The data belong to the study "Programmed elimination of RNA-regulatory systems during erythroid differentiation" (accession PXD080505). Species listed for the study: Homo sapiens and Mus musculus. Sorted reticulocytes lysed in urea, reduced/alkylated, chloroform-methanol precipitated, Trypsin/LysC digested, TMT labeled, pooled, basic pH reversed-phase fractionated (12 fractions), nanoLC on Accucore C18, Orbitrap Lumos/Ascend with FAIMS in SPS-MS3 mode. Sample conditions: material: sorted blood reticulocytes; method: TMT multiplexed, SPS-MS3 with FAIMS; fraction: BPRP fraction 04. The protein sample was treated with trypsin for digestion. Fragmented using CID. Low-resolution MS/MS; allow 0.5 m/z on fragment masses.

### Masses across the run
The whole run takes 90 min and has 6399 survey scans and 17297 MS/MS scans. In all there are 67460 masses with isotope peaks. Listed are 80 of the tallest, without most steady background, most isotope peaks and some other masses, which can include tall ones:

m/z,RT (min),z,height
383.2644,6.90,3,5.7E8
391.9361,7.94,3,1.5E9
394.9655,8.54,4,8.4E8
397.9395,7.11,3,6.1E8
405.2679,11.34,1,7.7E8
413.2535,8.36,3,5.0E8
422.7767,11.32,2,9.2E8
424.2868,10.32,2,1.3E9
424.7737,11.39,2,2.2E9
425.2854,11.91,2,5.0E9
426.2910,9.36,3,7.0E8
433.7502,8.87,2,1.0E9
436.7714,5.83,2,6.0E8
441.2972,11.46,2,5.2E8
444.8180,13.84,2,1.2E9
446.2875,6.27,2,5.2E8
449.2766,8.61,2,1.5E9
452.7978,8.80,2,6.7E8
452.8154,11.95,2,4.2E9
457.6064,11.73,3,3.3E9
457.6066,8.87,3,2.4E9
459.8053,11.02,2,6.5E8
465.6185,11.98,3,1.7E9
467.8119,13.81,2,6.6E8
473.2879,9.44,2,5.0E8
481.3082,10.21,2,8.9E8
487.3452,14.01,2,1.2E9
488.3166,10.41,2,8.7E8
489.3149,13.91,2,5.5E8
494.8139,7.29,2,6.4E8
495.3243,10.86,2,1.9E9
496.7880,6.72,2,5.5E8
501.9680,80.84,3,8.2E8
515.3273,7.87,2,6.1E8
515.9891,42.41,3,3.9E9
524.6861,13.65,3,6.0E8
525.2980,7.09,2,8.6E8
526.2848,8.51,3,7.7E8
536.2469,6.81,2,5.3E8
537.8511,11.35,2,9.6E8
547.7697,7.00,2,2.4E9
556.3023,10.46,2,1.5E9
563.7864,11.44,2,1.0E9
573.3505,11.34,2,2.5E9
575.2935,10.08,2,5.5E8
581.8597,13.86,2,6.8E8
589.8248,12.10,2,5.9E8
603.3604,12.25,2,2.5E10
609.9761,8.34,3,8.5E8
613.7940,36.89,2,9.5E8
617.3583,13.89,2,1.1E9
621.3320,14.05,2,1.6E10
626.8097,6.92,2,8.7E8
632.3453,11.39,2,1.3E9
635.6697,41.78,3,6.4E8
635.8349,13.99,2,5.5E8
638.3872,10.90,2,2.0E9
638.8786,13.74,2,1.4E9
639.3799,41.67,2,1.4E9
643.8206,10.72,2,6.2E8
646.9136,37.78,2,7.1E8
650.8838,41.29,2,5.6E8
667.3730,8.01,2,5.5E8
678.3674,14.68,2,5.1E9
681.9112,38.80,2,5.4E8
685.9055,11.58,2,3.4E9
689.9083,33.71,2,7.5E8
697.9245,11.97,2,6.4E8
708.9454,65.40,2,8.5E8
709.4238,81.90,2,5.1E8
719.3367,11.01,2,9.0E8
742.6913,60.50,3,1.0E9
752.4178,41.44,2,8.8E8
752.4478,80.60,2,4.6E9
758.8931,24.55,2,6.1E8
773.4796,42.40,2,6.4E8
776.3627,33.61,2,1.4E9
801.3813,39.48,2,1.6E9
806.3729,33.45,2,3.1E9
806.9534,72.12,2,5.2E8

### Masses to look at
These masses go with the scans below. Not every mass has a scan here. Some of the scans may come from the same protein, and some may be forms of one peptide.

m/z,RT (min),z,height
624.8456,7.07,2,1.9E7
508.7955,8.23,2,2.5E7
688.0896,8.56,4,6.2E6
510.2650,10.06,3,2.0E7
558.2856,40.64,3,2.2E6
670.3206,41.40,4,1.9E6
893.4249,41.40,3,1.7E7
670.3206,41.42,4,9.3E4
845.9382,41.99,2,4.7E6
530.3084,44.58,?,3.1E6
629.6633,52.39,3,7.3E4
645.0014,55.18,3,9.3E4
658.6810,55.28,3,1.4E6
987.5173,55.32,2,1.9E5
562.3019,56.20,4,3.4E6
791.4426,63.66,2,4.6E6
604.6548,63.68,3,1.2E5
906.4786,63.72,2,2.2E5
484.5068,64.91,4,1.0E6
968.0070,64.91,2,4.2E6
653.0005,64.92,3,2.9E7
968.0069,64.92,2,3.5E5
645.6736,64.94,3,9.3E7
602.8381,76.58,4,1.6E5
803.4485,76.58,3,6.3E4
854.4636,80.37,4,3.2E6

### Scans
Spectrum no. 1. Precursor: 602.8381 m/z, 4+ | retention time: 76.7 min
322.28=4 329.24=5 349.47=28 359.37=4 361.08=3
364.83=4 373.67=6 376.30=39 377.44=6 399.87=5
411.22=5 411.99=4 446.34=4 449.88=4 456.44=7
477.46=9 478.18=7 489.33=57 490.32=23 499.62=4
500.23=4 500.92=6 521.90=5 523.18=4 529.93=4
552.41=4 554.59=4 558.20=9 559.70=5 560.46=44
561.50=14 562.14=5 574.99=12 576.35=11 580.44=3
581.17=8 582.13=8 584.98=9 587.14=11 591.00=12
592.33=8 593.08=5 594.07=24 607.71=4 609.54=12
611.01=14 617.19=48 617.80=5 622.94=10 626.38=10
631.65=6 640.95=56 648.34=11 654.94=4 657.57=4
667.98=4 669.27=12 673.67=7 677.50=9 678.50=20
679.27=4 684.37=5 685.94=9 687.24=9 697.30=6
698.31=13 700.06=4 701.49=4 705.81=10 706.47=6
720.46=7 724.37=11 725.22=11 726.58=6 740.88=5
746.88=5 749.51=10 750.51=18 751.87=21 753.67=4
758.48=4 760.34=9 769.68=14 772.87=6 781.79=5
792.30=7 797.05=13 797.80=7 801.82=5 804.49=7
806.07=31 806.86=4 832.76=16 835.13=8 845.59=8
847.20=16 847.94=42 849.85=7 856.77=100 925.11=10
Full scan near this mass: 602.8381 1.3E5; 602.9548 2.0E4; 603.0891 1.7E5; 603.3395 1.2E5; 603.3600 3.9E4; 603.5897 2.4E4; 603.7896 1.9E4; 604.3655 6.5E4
Explained peaks: 349.47 = y4++, 376.30 = y1+, 377.44 = y1+ 13C, 489.33 = y2+, 490.32 = y2+ 13C, 560.46 = y3+, 561.50 = y3+ 13C, 648.34 = b4+, 705.81 = b11++, 749.51 = b12++, 797.05 = b13-H2O++, 806.07 = b13++, 856.77 = b14++, 925.11 = b15++
Likeliest peptide: (+229.16)-SALFAQINQGESITHALK(+229.16) plus a sodium ion in place of a proton (+21.982 Da), site not determined, fairly high, 90%

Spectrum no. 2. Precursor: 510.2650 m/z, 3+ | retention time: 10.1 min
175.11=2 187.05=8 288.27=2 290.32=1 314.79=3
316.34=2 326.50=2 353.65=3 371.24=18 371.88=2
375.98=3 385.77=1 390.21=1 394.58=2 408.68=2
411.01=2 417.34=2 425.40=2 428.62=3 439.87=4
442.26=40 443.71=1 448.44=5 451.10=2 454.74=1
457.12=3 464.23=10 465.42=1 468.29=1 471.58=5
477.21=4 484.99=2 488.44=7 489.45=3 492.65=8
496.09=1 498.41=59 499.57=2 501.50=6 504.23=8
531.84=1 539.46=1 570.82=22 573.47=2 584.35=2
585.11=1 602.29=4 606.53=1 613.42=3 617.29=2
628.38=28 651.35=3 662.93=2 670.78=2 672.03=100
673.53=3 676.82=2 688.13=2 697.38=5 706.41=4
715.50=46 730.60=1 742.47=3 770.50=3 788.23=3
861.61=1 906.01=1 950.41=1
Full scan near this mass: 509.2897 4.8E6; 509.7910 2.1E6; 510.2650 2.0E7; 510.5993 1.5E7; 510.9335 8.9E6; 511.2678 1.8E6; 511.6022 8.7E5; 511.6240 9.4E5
Explained peaks: 187.05 = b2+, 314.79 = y3++, 371.24 = y4++ or b4-H2O+, 442.26 = b9-H2O++, 464.23 = y6++, 570.82 = y8++, 602.29 = b6+, 628.38 = y3+, 672.03 = y10++, 715.50 = y11++, 788.23 = b8+
Likeliest peptide: VSSDNVADLHDK(+229.16), high, 99%

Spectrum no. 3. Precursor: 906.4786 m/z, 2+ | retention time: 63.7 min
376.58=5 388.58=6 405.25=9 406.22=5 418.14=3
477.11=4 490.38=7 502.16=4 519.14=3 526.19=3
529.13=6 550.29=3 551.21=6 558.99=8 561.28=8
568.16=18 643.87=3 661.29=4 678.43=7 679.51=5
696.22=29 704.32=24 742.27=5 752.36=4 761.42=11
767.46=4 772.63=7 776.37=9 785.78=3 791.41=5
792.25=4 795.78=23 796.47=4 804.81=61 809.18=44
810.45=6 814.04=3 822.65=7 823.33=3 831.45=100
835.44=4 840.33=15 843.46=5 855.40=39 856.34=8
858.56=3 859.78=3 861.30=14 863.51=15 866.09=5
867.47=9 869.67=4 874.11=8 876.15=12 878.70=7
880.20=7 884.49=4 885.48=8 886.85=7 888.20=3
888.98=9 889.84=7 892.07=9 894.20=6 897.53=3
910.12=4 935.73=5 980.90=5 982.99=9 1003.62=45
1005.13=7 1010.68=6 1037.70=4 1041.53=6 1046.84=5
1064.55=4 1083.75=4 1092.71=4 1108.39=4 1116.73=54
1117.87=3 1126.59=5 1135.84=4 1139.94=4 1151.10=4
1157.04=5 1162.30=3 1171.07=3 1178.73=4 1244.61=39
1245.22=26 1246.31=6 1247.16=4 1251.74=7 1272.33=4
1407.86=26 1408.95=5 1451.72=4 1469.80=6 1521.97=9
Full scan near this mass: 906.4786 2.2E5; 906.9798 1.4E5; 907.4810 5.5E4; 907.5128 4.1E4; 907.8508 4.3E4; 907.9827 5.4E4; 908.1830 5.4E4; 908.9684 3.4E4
Explained peaks: 405.25 = y4+, 490.38 = b2+, 550.29 = y5-H2O+, 551.21 = y5-NH3+, 561.28 = b3+, 568.16 = y5+, 696.22 = y6+, 776.37 = b5+, 791.41 = y7-H2O+, 809.18 = y7+, 1003.62 = b7+, 1116.73 = b8+, 1117.87 = b8+ 13C, 1244.61 = b9+, 1251.74 = y11+, 1407.86 = b10+, 1408.95 = b10+ 13C, 1451.72 = y13-H2O+, 1469.80 = y13+, 1521.97 = b11+
Likeliest peptide: (+229.16)-LFASQQVLQYNSAN, high, 99%

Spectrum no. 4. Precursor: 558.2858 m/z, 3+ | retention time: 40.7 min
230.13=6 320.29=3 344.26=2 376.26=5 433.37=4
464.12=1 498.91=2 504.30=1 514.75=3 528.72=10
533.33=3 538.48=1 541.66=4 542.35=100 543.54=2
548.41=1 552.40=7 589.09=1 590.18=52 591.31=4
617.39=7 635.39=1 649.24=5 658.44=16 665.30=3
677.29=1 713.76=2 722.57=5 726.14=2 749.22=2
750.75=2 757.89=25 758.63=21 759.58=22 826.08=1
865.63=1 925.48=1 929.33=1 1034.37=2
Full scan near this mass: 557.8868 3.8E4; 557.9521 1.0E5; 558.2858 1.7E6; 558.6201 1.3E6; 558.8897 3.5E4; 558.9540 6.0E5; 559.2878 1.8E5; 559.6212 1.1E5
Explained peaks: 376.26 = y1+, 433.37 = y5++, 498.91 = y6++, 528.72 = b7++, 533.33 = y7-H2O++, 542.35 = y7++, 552.40 = prec-H2O+++, 590.18 = b3+, 591.31 = b3+ 13C, 617.39 = y3+, 665.30 = y9++
Likeliest peptide: (+229.16)-NMDSMPELQK(+229.16) and a sodium ion in place of a proton (+21.982 Da), position not fixed by the fragments, fairly high, 90%

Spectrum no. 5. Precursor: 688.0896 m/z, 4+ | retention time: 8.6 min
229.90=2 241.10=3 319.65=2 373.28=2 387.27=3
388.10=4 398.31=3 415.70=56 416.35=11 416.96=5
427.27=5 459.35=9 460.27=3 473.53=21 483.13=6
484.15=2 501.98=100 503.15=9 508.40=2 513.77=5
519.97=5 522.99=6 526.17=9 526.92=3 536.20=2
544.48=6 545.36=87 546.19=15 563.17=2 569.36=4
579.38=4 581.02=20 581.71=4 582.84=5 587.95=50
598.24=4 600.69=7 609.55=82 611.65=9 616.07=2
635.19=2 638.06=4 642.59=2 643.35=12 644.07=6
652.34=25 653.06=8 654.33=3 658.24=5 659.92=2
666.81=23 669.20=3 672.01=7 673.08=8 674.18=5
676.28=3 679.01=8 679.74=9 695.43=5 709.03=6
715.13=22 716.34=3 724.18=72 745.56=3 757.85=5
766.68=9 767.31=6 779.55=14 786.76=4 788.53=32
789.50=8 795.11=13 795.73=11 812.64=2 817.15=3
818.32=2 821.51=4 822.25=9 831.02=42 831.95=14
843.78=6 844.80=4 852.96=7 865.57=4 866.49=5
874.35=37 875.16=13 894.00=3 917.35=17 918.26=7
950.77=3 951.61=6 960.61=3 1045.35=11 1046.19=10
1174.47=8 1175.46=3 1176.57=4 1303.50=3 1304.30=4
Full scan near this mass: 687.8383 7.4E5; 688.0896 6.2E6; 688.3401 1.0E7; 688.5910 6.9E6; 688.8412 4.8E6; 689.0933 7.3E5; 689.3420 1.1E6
Explained peaks: 459.35 = b6++, 473.53 = y4++, 501.98 = y5++, 544.48 = b3+, 545.36 = y6++, 581.02 = y7++, 587.95 = b8++, 609.55 = y8++, 715.13 = y11-H2O++, 724.18 = y11++, 788.53 = b5+ or y12++, 795.73 = b13++, 822.25 = b14-H2O++, 831.02 = b14++, 874.35 = b15++, 917.35 = y14++ or b6+, 1045.35 = b7+
Likeliest peptide: (+229.16)-ANEEDEQEEGGDGASGDPK(+229.16)K(+229.16), high, 99%

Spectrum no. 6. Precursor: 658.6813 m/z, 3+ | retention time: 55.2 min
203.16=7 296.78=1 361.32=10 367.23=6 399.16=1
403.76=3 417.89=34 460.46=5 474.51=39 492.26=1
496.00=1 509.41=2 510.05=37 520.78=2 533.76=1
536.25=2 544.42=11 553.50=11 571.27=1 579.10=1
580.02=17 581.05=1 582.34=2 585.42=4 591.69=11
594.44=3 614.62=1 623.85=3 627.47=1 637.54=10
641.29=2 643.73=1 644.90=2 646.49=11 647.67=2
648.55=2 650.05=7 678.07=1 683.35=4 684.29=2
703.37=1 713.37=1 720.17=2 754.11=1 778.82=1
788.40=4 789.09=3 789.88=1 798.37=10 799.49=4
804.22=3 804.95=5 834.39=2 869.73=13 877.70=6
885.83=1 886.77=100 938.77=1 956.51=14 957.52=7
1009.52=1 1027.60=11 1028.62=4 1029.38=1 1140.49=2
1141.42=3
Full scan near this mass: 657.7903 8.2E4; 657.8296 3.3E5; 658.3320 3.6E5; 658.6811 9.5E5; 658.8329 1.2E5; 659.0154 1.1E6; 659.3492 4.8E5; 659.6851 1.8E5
Explained peaks: 203.16 = y2+, 361.32 = b4++, 367.23 = b1+, 417.89 = b5++, 474.51 = b6++, 510.05 = b7++, 544.42 = b8-H2O++, 553.50 = b8++, 580.02 = b9-H2O++, 591.69 = b14+++, 637.54 = b10-H2O++, 646.49 = b10++, 683.35 = y6+, 684.29 = y6+ 13C, 720.17 = b11++, 788.40 = b12++, 798.37 = y7+, 799.49 = y7+ 13C, 834.39 = b5+, 869.73 = y8+, 877.70 = b14-H2O++, 886.77 = b14++, 956.51 = y9+, 957.52 = y9+ 13C, 1027.60 = y10+, 1028.62 = y10+ 13C, 1140.49 = y11+
Likeliest peptide: (+229.16)-HPQELLASADFHPVPS, high, 99%

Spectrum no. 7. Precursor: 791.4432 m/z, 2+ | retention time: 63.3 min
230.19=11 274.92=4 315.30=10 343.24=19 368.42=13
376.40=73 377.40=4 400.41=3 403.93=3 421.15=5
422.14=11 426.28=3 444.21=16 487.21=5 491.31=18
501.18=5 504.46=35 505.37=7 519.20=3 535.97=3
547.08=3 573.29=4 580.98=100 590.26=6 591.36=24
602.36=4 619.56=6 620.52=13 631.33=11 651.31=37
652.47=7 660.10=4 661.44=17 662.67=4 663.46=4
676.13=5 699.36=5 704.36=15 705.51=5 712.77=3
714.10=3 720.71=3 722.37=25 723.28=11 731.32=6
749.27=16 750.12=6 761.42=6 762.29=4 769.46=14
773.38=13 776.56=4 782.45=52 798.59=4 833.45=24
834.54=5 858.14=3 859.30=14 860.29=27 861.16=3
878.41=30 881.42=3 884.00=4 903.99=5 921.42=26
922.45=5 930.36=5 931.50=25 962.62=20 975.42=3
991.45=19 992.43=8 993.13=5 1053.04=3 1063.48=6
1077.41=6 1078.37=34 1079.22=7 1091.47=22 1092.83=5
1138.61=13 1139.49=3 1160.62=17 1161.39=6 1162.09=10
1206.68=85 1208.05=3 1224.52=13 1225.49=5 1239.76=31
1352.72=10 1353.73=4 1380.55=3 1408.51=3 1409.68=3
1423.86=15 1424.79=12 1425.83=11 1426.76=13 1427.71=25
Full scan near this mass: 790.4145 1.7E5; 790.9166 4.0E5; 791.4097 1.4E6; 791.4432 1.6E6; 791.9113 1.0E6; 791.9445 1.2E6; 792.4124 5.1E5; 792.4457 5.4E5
Explained peaks: 315.30 = a1+, 343.24 = b1+, 376.40 = y1+, 377.40 = y1+ 13C, 426.28 = b2-H2O+, 444.21 = b2+, 491.31 = y2+, 573.29 = b3-H2O+, 591.36 = b3+, 602.36 = y3-H2O+, 620.52 = y3+ or y8++, 704.36 = b4+, 705.51 = b4+ 13C, 731.32 = y4-H2O+, 749.27 = y4+, 750.12 = y4+ 13C, 782.45 = prec-H2O++, 833.45 = b5+, 834.54 = b5+ 13C, 878.41 = y5+, 962.62 = b6+, 991.45 = y6+, 992.43 = y6+ 13C, 1091.47 = b7+, 1138.61 = y7+, 1139.49 = y7+ 13C, 1206.68 = b8+, 1239.76 = y8+
Likeliest peptide: (+229.16)-LTFLEEEDK(+229.16), high, 99%

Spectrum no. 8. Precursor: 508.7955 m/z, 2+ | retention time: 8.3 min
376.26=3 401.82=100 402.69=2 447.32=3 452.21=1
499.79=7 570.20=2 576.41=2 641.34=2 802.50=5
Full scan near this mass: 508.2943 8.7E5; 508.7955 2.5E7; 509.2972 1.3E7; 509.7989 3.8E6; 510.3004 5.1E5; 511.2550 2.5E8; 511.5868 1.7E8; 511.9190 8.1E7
Explained peaks: 376.26 = y1+, 401.82 = y5++, 447.32 = y2+, 499.79 = prec-H2O++, 570.20 = b5+, 576.41 = y3+, 641.34 = b6+, 802.50 = y5+
Likeliest peptide: ITPEEAK(+229.16), high, 99%

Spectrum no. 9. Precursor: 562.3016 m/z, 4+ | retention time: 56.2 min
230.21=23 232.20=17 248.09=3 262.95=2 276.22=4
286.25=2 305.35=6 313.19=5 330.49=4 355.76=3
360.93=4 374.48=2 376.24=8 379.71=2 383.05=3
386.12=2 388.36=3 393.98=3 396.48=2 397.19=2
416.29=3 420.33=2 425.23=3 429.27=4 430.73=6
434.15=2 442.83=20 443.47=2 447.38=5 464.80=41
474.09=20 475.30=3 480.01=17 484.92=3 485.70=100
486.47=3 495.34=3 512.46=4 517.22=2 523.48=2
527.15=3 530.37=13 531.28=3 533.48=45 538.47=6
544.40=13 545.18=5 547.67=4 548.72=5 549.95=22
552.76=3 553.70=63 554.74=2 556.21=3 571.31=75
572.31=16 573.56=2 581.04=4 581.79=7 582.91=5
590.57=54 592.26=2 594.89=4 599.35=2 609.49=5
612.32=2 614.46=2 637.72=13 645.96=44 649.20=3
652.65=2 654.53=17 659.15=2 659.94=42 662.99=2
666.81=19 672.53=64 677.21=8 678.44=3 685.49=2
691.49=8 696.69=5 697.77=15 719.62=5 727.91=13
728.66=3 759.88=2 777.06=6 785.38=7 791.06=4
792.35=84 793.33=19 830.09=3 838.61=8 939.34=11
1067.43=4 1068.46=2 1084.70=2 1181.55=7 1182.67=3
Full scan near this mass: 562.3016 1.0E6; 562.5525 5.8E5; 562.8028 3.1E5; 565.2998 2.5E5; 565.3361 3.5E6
Explained peaks: 232.20 = y2+, 416.29 = b1+, 464.80 = y6++, 474.09 = y4+, 485.70 = y10+++, 530.37 = b2+, 531.28 = b2+ 13C, 533.48 = y7++, 571.31 = y5+, 572.31 = y5+ 13C, 590.57 = y8++, 654.53 = y9++, 659.94 = b8++, 672.53 = b12+++, 677.21 = b3+, 727.91 = y10++, 792.35 = b4+, 793.33 = b4+ 13C, 838.61 = b9++, 939.34 = b5+, 1067.43 = b6+, 1068.46 = b6+ 13C, 1181.55 = b7+, 1182.67 = b7+ 13C
Likeliest peptide: (+229.16)-WNFDFQNHK(+229.16)PLEGR, high, 99%

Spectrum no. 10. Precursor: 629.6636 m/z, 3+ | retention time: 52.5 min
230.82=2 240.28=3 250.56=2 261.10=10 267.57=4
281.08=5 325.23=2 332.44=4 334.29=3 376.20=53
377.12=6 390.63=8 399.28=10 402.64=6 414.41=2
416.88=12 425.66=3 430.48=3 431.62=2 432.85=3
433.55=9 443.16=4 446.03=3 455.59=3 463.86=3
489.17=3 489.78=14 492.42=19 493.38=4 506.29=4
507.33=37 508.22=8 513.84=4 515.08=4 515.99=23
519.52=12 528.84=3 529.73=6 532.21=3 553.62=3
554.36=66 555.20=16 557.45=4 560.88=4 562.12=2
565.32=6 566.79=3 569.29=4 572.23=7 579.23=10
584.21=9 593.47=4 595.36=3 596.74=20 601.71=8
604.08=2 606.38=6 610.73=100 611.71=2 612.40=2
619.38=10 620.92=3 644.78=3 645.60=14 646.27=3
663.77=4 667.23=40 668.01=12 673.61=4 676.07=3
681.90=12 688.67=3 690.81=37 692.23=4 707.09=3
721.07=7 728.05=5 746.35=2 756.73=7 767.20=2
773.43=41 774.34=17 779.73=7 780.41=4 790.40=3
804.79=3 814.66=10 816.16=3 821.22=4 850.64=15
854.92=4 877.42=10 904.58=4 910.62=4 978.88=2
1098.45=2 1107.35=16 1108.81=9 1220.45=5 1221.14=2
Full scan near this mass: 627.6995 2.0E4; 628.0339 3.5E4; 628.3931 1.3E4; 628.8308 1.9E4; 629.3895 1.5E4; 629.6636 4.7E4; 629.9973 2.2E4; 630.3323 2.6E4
Explained peaks: 376.20 = y1+, 377.12 = y1+ 13C, 390.63 = y4++, 416.88 = b6-H2O++, 489.78 = b7++, 507.33 = y2+, 508.22 = y2+ 13C, 519.52 = y6++, 554.36 = b8++, 601.71 = b9-H2O++, 610.73 = b9++, 667.23 = y3+, 681.90 = b10-H2O++, 690.81 = b10++, 780.41 = y4+, 1107.35 = b8+, 1220.45 = b9+
Likeliest peptide: (+229.16)-GIEGTYQELC(+57.02)MK(+229.16), high, 99%

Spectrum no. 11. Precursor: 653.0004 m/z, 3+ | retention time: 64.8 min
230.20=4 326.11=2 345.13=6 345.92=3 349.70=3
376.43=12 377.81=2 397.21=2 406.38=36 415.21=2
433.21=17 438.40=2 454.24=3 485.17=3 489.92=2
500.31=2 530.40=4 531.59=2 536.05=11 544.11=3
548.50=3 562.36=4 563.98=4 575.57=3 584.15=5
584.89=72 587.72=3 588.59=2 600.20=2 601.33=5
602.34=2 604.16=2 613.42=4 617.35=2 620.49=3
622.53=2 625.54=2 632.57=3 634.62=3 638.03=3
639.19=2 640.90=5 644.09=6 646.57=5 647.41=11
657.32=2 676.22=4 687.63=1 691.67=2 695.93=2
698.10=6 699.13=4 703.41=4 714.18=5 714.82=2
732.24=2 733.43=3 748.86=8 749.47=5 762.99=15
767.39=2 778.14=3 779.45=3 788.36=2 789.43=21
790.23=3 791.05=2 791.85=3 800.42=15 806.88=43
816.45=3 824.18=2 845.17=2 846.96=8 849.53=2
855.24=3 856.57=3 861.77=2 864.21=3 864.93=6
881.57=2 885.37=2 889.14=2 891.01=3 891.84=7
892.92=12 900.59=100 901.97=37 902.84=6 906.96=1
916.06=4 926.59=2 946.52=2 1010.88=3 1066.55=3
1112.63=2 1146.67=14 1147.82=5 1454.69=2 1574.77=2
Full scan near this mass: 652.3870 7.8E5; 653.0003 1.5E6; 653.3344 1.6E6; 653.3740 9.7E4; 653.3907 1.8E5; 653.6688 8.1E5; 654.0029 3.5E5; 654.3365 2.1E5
Explained peaks: -
Likeliest peptide: no peptide assigned

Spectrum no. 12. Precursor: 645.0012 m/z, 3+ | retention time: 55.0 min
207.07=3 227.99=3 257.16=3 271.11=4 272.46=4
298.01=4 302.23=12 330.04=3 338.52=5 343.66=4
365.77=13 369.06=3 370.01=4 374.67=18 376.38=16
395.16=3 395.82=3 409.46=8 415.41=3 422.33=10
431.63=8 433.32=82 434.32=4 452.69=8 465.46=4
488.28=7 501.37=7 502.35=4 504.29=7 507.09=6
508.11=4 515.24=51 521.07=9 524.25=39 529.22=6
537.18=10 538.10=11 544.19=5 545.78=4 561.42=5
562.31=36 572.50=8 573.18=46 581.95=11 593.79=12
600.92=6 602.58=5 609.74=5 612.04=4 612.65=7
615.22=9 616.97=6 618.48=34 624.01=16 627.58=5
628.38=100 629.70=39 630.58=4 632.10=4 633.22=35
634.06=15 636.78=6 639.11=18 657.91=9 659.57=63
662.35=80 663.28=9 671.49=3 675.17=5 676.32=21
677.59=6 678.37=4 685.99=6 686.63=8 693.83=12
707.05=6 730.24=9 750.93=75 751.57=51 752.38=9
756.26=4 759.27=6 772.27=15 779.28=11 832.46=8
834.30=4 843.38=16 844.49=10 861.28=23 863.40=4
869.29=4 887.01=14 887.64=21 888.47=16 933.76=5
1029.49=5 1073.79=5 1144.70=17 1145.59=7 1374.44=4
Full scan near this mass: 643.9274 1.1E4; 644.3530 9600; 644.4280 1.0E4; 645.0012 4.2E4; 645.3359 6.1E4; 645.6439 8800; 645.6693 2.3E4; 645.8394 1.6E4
Explained peaks: 365.77 = b5++, 376.38 = y1+, 422.33 = b6++, 433.32 = y2+, 434.32 = y2+ 13C, 452.69 = y6++, 515.24 = b7++, 545.78 = y7++, 562.31 = y3+, 573.18 = b8++, 593.79 = y8-NH3++ or y8-H2O++, 629.70 = b9++, 639.11 = prec-H2O+++, 676.32 = y4+ or y9++, 686.63 = b10++, 730.24 = b5+, 750.93 = b11++, 779.28 = b12++, 843.38 = b6+, 844.49 = b6+ 13C, 1029.49 = b7+
Likeliest peptide: (+229.16)-D(-18.01)GQAM(+15.99)LWDLNEGK(+229.16), medium, 80%

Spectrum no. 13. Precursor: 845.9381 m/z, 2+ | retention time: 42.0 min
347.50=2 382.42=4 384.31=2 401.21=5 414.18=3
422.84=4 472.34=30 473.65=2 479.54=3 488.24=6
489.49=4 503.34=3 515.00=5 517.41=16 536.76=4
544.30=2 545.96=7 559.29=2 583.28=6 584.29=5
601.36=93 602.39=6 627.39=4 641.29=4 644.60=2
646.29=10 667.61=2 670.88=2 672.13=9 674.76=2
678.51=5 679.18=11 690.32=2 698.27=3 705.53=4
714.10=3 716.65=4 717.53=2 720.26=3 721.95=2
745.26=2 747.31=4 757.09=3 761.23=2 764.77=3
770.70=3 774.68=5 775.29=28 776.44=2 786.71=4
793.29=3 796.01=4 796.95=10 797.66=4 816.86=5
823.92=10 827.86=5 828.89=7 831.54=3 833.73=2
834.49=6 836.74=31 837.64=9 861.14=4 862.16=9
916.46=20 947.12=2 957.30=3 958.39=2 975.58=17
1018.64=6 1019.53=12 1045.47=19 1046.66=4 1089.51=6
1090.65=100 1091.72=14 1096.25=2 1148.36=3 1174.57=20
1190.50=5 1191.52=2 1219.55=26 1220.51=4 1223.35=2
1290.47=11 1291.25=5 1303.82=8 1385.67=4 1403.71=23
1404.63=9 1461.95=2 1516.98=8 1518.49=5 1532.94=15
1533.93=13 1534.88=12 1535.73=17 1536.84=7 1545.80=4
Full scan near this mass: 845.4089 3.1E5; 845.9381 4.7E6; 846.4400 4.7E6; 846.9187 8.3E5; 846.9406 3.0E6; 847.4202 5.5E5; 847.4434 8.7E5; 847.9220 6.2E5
Explained peaks: 384.31 = y3-NH3+, 401.21 = y3+, 472.34 = y4+, 517.41 = b3+, 583.28 = y5-H2O+, 601.36 = y5+, 602.39 = y5+ 13C, 646.29 = b4+, 698.27 = y6-H2O+, 747.31 = a5+, 775.29 = b5+, 776.44 = b5+ 13C, 836.74 = prec-H2O++, 862.16 = b6+, 916.46 = y8+, 975.58 = b7+, 1045.47 = y9+, 1046.66 = y9+ 13C, 1090.65 = b8+, 1091.72 = b8+ 13C, 1174.57 = y10+, 1219.55 = b9+, 1220.51 = b9+ 13C, 1290.47 = b10+, 1303.82 = y11+, 1385.67 = b11-H2O+, 1403.71 = b11+, 1516.98 = b12+
Likeliest peptide: (+229.16)-GTEEESLDEALLR, high, 99%

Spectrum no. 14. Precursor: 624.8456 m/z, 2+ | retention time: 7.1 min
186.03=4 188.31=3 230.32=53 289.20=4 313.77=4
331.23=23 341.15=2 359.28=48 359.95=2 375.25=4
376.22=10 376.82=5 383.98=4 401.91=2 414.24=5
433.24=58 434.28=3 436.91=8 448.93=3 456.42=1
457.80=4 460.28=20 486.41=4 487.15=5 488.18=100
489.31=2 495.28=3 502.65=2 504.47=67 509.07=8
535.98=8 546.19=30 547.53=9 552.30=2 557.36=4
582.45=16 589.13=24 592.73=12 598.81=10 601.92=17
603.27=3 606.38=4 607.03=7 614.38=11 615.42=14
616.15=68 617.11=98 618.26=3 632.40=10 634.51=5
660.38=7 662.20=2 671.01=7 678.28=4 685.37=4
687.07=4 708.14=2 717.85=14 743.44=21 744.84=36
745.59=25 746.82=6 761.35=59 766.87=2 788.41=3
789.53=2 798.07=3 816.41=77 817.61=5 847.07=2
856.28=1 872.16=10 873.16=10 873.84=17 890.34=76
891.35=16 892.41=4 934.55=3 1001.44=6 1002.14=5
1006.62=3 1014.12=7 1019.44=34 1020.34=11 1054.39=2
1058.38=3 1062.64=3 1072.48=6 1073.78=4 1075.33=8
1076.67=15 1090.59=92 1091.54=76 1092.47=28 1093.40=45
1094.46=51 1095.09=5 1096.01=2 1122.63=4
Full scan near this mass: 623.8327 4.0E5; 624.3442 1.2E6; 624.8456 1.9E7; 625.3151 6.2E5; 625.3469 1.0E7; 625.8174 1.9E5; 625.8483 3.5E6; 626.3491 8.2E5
Explained peaks: 331.23 = a1+, 359.28 = b1+, 376.22 = y1+, 433.24 = y2+, 434.28 = y2+ 13C, 436.91 = y6-H2O++, 460.28 = a2+, 488.18 = b2+, 489.31 = b2+ 13C, 504.47 = y3+, 589.13 = a3+, 614.38 = y4-H2O+, 616.15 = prec-H2O++, 617.11 = b3+, 618.26 = b3+ 13C, 632.40 = y4+, 743.44 = y5-H2O+, 745.59 = b4+, 761.35 = y5+, 788.41 = a5+, 816.41 = b5+, 817.61 = b5+ 13C, 856.28 = b6-NH3+, 890.34 = y6+, 891.35 = y6+ 13C
Likeliest peptide: (+229.16)-EEEQAGK(+229.16), high, 99%

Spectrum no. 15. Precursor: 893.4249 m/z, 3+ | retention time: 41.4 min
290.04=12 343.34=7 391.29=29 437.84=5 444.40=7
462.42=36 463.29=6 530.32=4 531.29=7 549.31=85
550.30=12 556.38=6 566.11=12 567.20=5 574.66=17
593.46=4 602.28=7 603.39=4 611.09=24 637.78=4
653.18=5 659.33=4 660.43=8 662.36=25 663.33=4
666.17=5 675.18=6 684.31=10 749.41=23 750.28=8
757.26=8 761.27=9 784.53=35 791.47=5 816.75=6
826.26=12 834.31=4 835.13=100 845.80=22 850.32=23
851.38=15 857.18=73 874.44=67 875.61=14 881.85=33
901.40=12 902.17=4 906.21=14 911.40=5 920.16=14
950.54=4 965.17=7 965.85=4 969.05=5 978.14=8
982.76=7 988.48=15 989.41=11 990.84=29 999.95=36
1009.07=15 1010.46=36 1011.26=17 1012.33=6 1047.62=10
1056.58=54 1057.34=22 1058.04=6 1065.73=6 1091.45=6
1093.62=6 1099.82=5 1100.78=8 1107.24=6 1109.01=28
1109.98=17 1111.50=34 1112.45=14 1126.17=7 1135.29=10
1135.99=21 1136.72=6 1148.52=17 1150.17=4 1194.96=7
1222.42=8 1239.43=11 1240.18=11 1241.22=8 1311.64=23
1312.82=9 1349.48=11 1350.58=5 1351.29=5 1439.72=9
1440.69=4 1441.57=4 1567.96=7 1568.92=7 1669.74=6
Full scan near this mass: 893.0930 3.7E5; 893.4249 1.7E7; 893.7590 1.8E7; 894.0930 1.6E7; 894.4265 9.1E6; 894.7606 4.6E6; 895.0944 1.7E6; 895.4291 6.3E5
Explained peaks: 290.04 = y2+, 343.34 = b1+, 391.29 = y3+, 462.42 = y4+, 463.29 = y4+ 13C, 549.31 = y5+, 550.30 = y5+ 13C, 556.38 = y10++, 660.43 = b4+, 662.36 = y6+, 663.33 = y6+ 13C, 684.31 = y12++, 749.41 = y7+, 750.28 = y7+ 13C, 784.53 = b11++, 835.13 = b12++, 845.80 = y14++, 850.32 = y8+, 851.38 = y8+ 13C, 874.44 = b6+, 875.61 = b6+ 13C, 906.21 = b13-H2O++, 950.54 = y16-H2O++, 988.48 = b7+, 989.41 = b7+ 13C, 999.95 = b15-H2O++, 1009.07 = b15++, 1010.46 = y9+, 1011.26 = y9+ 13C, 1056.58 = b16-H2O++, 1109.01 = b17++, 1111.50 = y10+, 1112.45 = y10+ 13C, 1148.52 = b8+, 1239.43 = y11+, 1311.64 = b9+, 1312.82 = b9+ 13C, 1439.72 = b10+, 1440.69 = b10+ 13C
Likeliest peptide: (+229.16)-LSTETINC(+57.02)YQQTC(+57.02)TSLSATDR, high, 99%

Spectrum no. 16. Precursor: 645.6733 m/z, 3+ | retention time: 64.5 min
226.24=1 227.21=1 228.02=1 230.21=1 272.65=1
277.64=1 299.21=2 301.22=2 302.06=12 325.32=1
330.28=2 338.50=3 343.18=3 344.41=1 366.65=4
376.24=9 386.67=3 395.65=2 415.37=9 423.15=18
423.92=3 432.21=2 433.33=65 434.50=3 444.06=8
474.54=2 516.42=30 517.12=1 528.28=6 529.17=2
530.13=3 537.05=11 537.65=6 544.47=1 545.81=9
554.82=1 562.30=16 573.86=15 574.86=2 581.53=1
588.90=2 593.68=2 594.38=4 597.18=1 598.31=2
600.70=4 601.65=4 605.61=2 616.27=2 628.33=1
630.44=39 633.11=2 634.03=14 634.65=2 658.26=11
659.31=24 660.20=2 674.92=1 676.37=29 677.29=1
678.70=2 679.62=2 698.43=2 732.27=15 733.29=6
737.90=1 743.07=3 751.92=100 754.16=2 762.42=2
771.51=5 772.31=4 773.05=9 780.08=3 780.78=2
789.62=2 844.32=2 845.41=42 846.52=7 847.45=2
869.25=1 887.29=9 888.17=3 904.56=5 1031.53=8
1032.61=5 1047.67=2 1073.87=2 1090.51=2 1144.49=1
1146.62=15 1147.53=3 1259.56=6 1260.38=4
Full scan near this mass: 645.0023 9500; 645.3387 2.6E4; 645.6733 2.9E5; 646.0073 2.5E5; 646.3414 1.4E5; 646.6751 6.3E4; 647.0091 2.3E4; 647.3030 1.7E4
Explained peaks: 376.24 = y1+, 423.15 = b6++, 433.33 = y2+, 434.50 = y2+ 13C, 516.42 = b7++, 530.13 = b3+, 545.81 = y7++, 562.30 = y3+, 573.86 = b8++, 630.44 = b9++, 658.26 = y4-H2O+, 676.37 = y4+, 677.29 = y4+ 13C, 732.27 = b5+, 733.29 = b5+ 13C, 751.92 = b11++, 845.41 = b6+, 846.52 = b6+ 13C, 904.56 = y6+, 1031.53 = b7+, 1032.61 = b7+ 13C, 1090.51 = y7+, 1146.62 = b8+, 1147.53 = b8+ 13C, 1259.56 = b9+, 1260.38 = b9+ 13C
Likeliest peptide: (+229.16)-DGQAMLWDLNEGK(+229.16), high, 99%

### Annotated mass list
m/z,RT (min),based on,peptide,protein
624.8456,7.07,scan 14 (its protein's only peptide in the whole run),(+229.16)-EEEQAGK(+229.16),Srrt (or a close relative) (rests on one peptide)
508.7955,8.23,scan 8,ITPEEAK(+229.16),Rps4x
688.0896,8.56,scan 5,(+229.16)-ANEEDEQEEGGDGASGDPK(+229.16)K(+229.16),Pdap1
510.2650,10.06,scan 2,VSSDNVADLHDK(+229.16),Psmb5
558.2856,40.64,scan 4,(+229.16)-NMDSMPELQK(+229.16) with a sodium ion in place of a proton (+21.982 Da); the site is not settled,Upf1
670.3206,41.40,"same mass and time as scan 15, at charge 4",(+229.16)-LSTETINC(+57.02)YQQTC(+57.02)TSLSATDR,Uba7
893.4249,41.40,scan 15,(+229.16)-LSTETINC(+57.02)YQQTC(+57.02)TSLSATDR,Uba7
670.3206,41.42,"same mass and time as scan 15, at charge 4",(+229.16)-LSTETINC(+57.02)YQQTC(+57.02)TSLSATDR,Uba7
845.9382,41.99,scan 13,(+229.16)-GTEEESLDEALLR,Uba7
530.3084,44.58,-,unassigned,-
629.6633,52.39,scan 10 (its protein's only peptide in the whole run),(+229.16)-GIEGTYQELC(+57.02)MK(+229.16),Acsl6 (rests on one peptide)
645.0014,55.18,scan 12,(+229.16)-D(-18.01)GQAM(+15.99)LWDLNEGK(+229.16) (uncertain),"Rack1, if the peptide is right"
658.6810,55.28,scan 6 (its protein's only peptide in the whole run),(+229.16)-HPQELLASADFHPVPS,Ces2g (rests on one peptide)
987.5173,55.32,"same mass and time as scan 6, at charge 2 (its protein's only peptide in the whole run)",(+229.16)-HPQELLASADFHPVPS,Ces2g (rests on one peptide)
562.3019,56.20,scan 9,(+229.16)-WNFDFQNHK(+229.16)PLEGR,Cdkn1b
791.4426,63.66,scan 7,(+229.16)-LTFLEEEDK(+229.16),Dpp3
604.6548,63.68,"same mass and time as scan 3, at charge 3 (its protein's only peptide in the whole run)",(+229.16)-LFASQQVLQYNSAN,Tk1 (rests on one peptide)
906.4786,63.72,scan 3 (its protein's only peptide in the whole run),(+229.16)-LFASQQVLQYNSAN,Tk1 (rests on one peptide)
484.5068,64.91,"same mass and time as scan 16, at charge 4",(+229.16)-DGQAMLWDLNEGK(+229.16),Rack1
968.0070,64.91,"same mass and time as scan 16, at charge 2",(+229.16)-DGQAMLWDLNEGK(+229.16),Rack1
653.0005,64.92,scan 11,unassigned,-
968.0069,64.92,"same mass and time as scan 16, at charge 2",(+229.16)-DGQAMLWDLNEGK(+229.16),Rack1
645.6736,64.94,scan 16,(+229.16)-DGQAMLWDLNEGK(+229.16),Rack1
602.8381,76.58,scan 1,"(+229.16)-SALFAQINQGESITHALK(+229.16), carrying a sodium ion in place of a proton (+21.982 Da) at an undetermined site",Cap1
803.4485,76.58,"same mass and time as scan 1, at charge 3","(+229.16)-SALFAQINQGESITHALK(+229.16) and a sodium ion in place of a proton (+21.982 Da), position not fixed by the fragments",Cap1
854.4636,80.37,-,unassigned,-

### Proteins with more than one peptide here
- Scans 13 and 15: 2 peptides of Ubiquitin-like modifier-activating enzyme 7 (Uba7, Q9DBK7). These scans cover residues 322-334 and 612-632 of its 977 residues.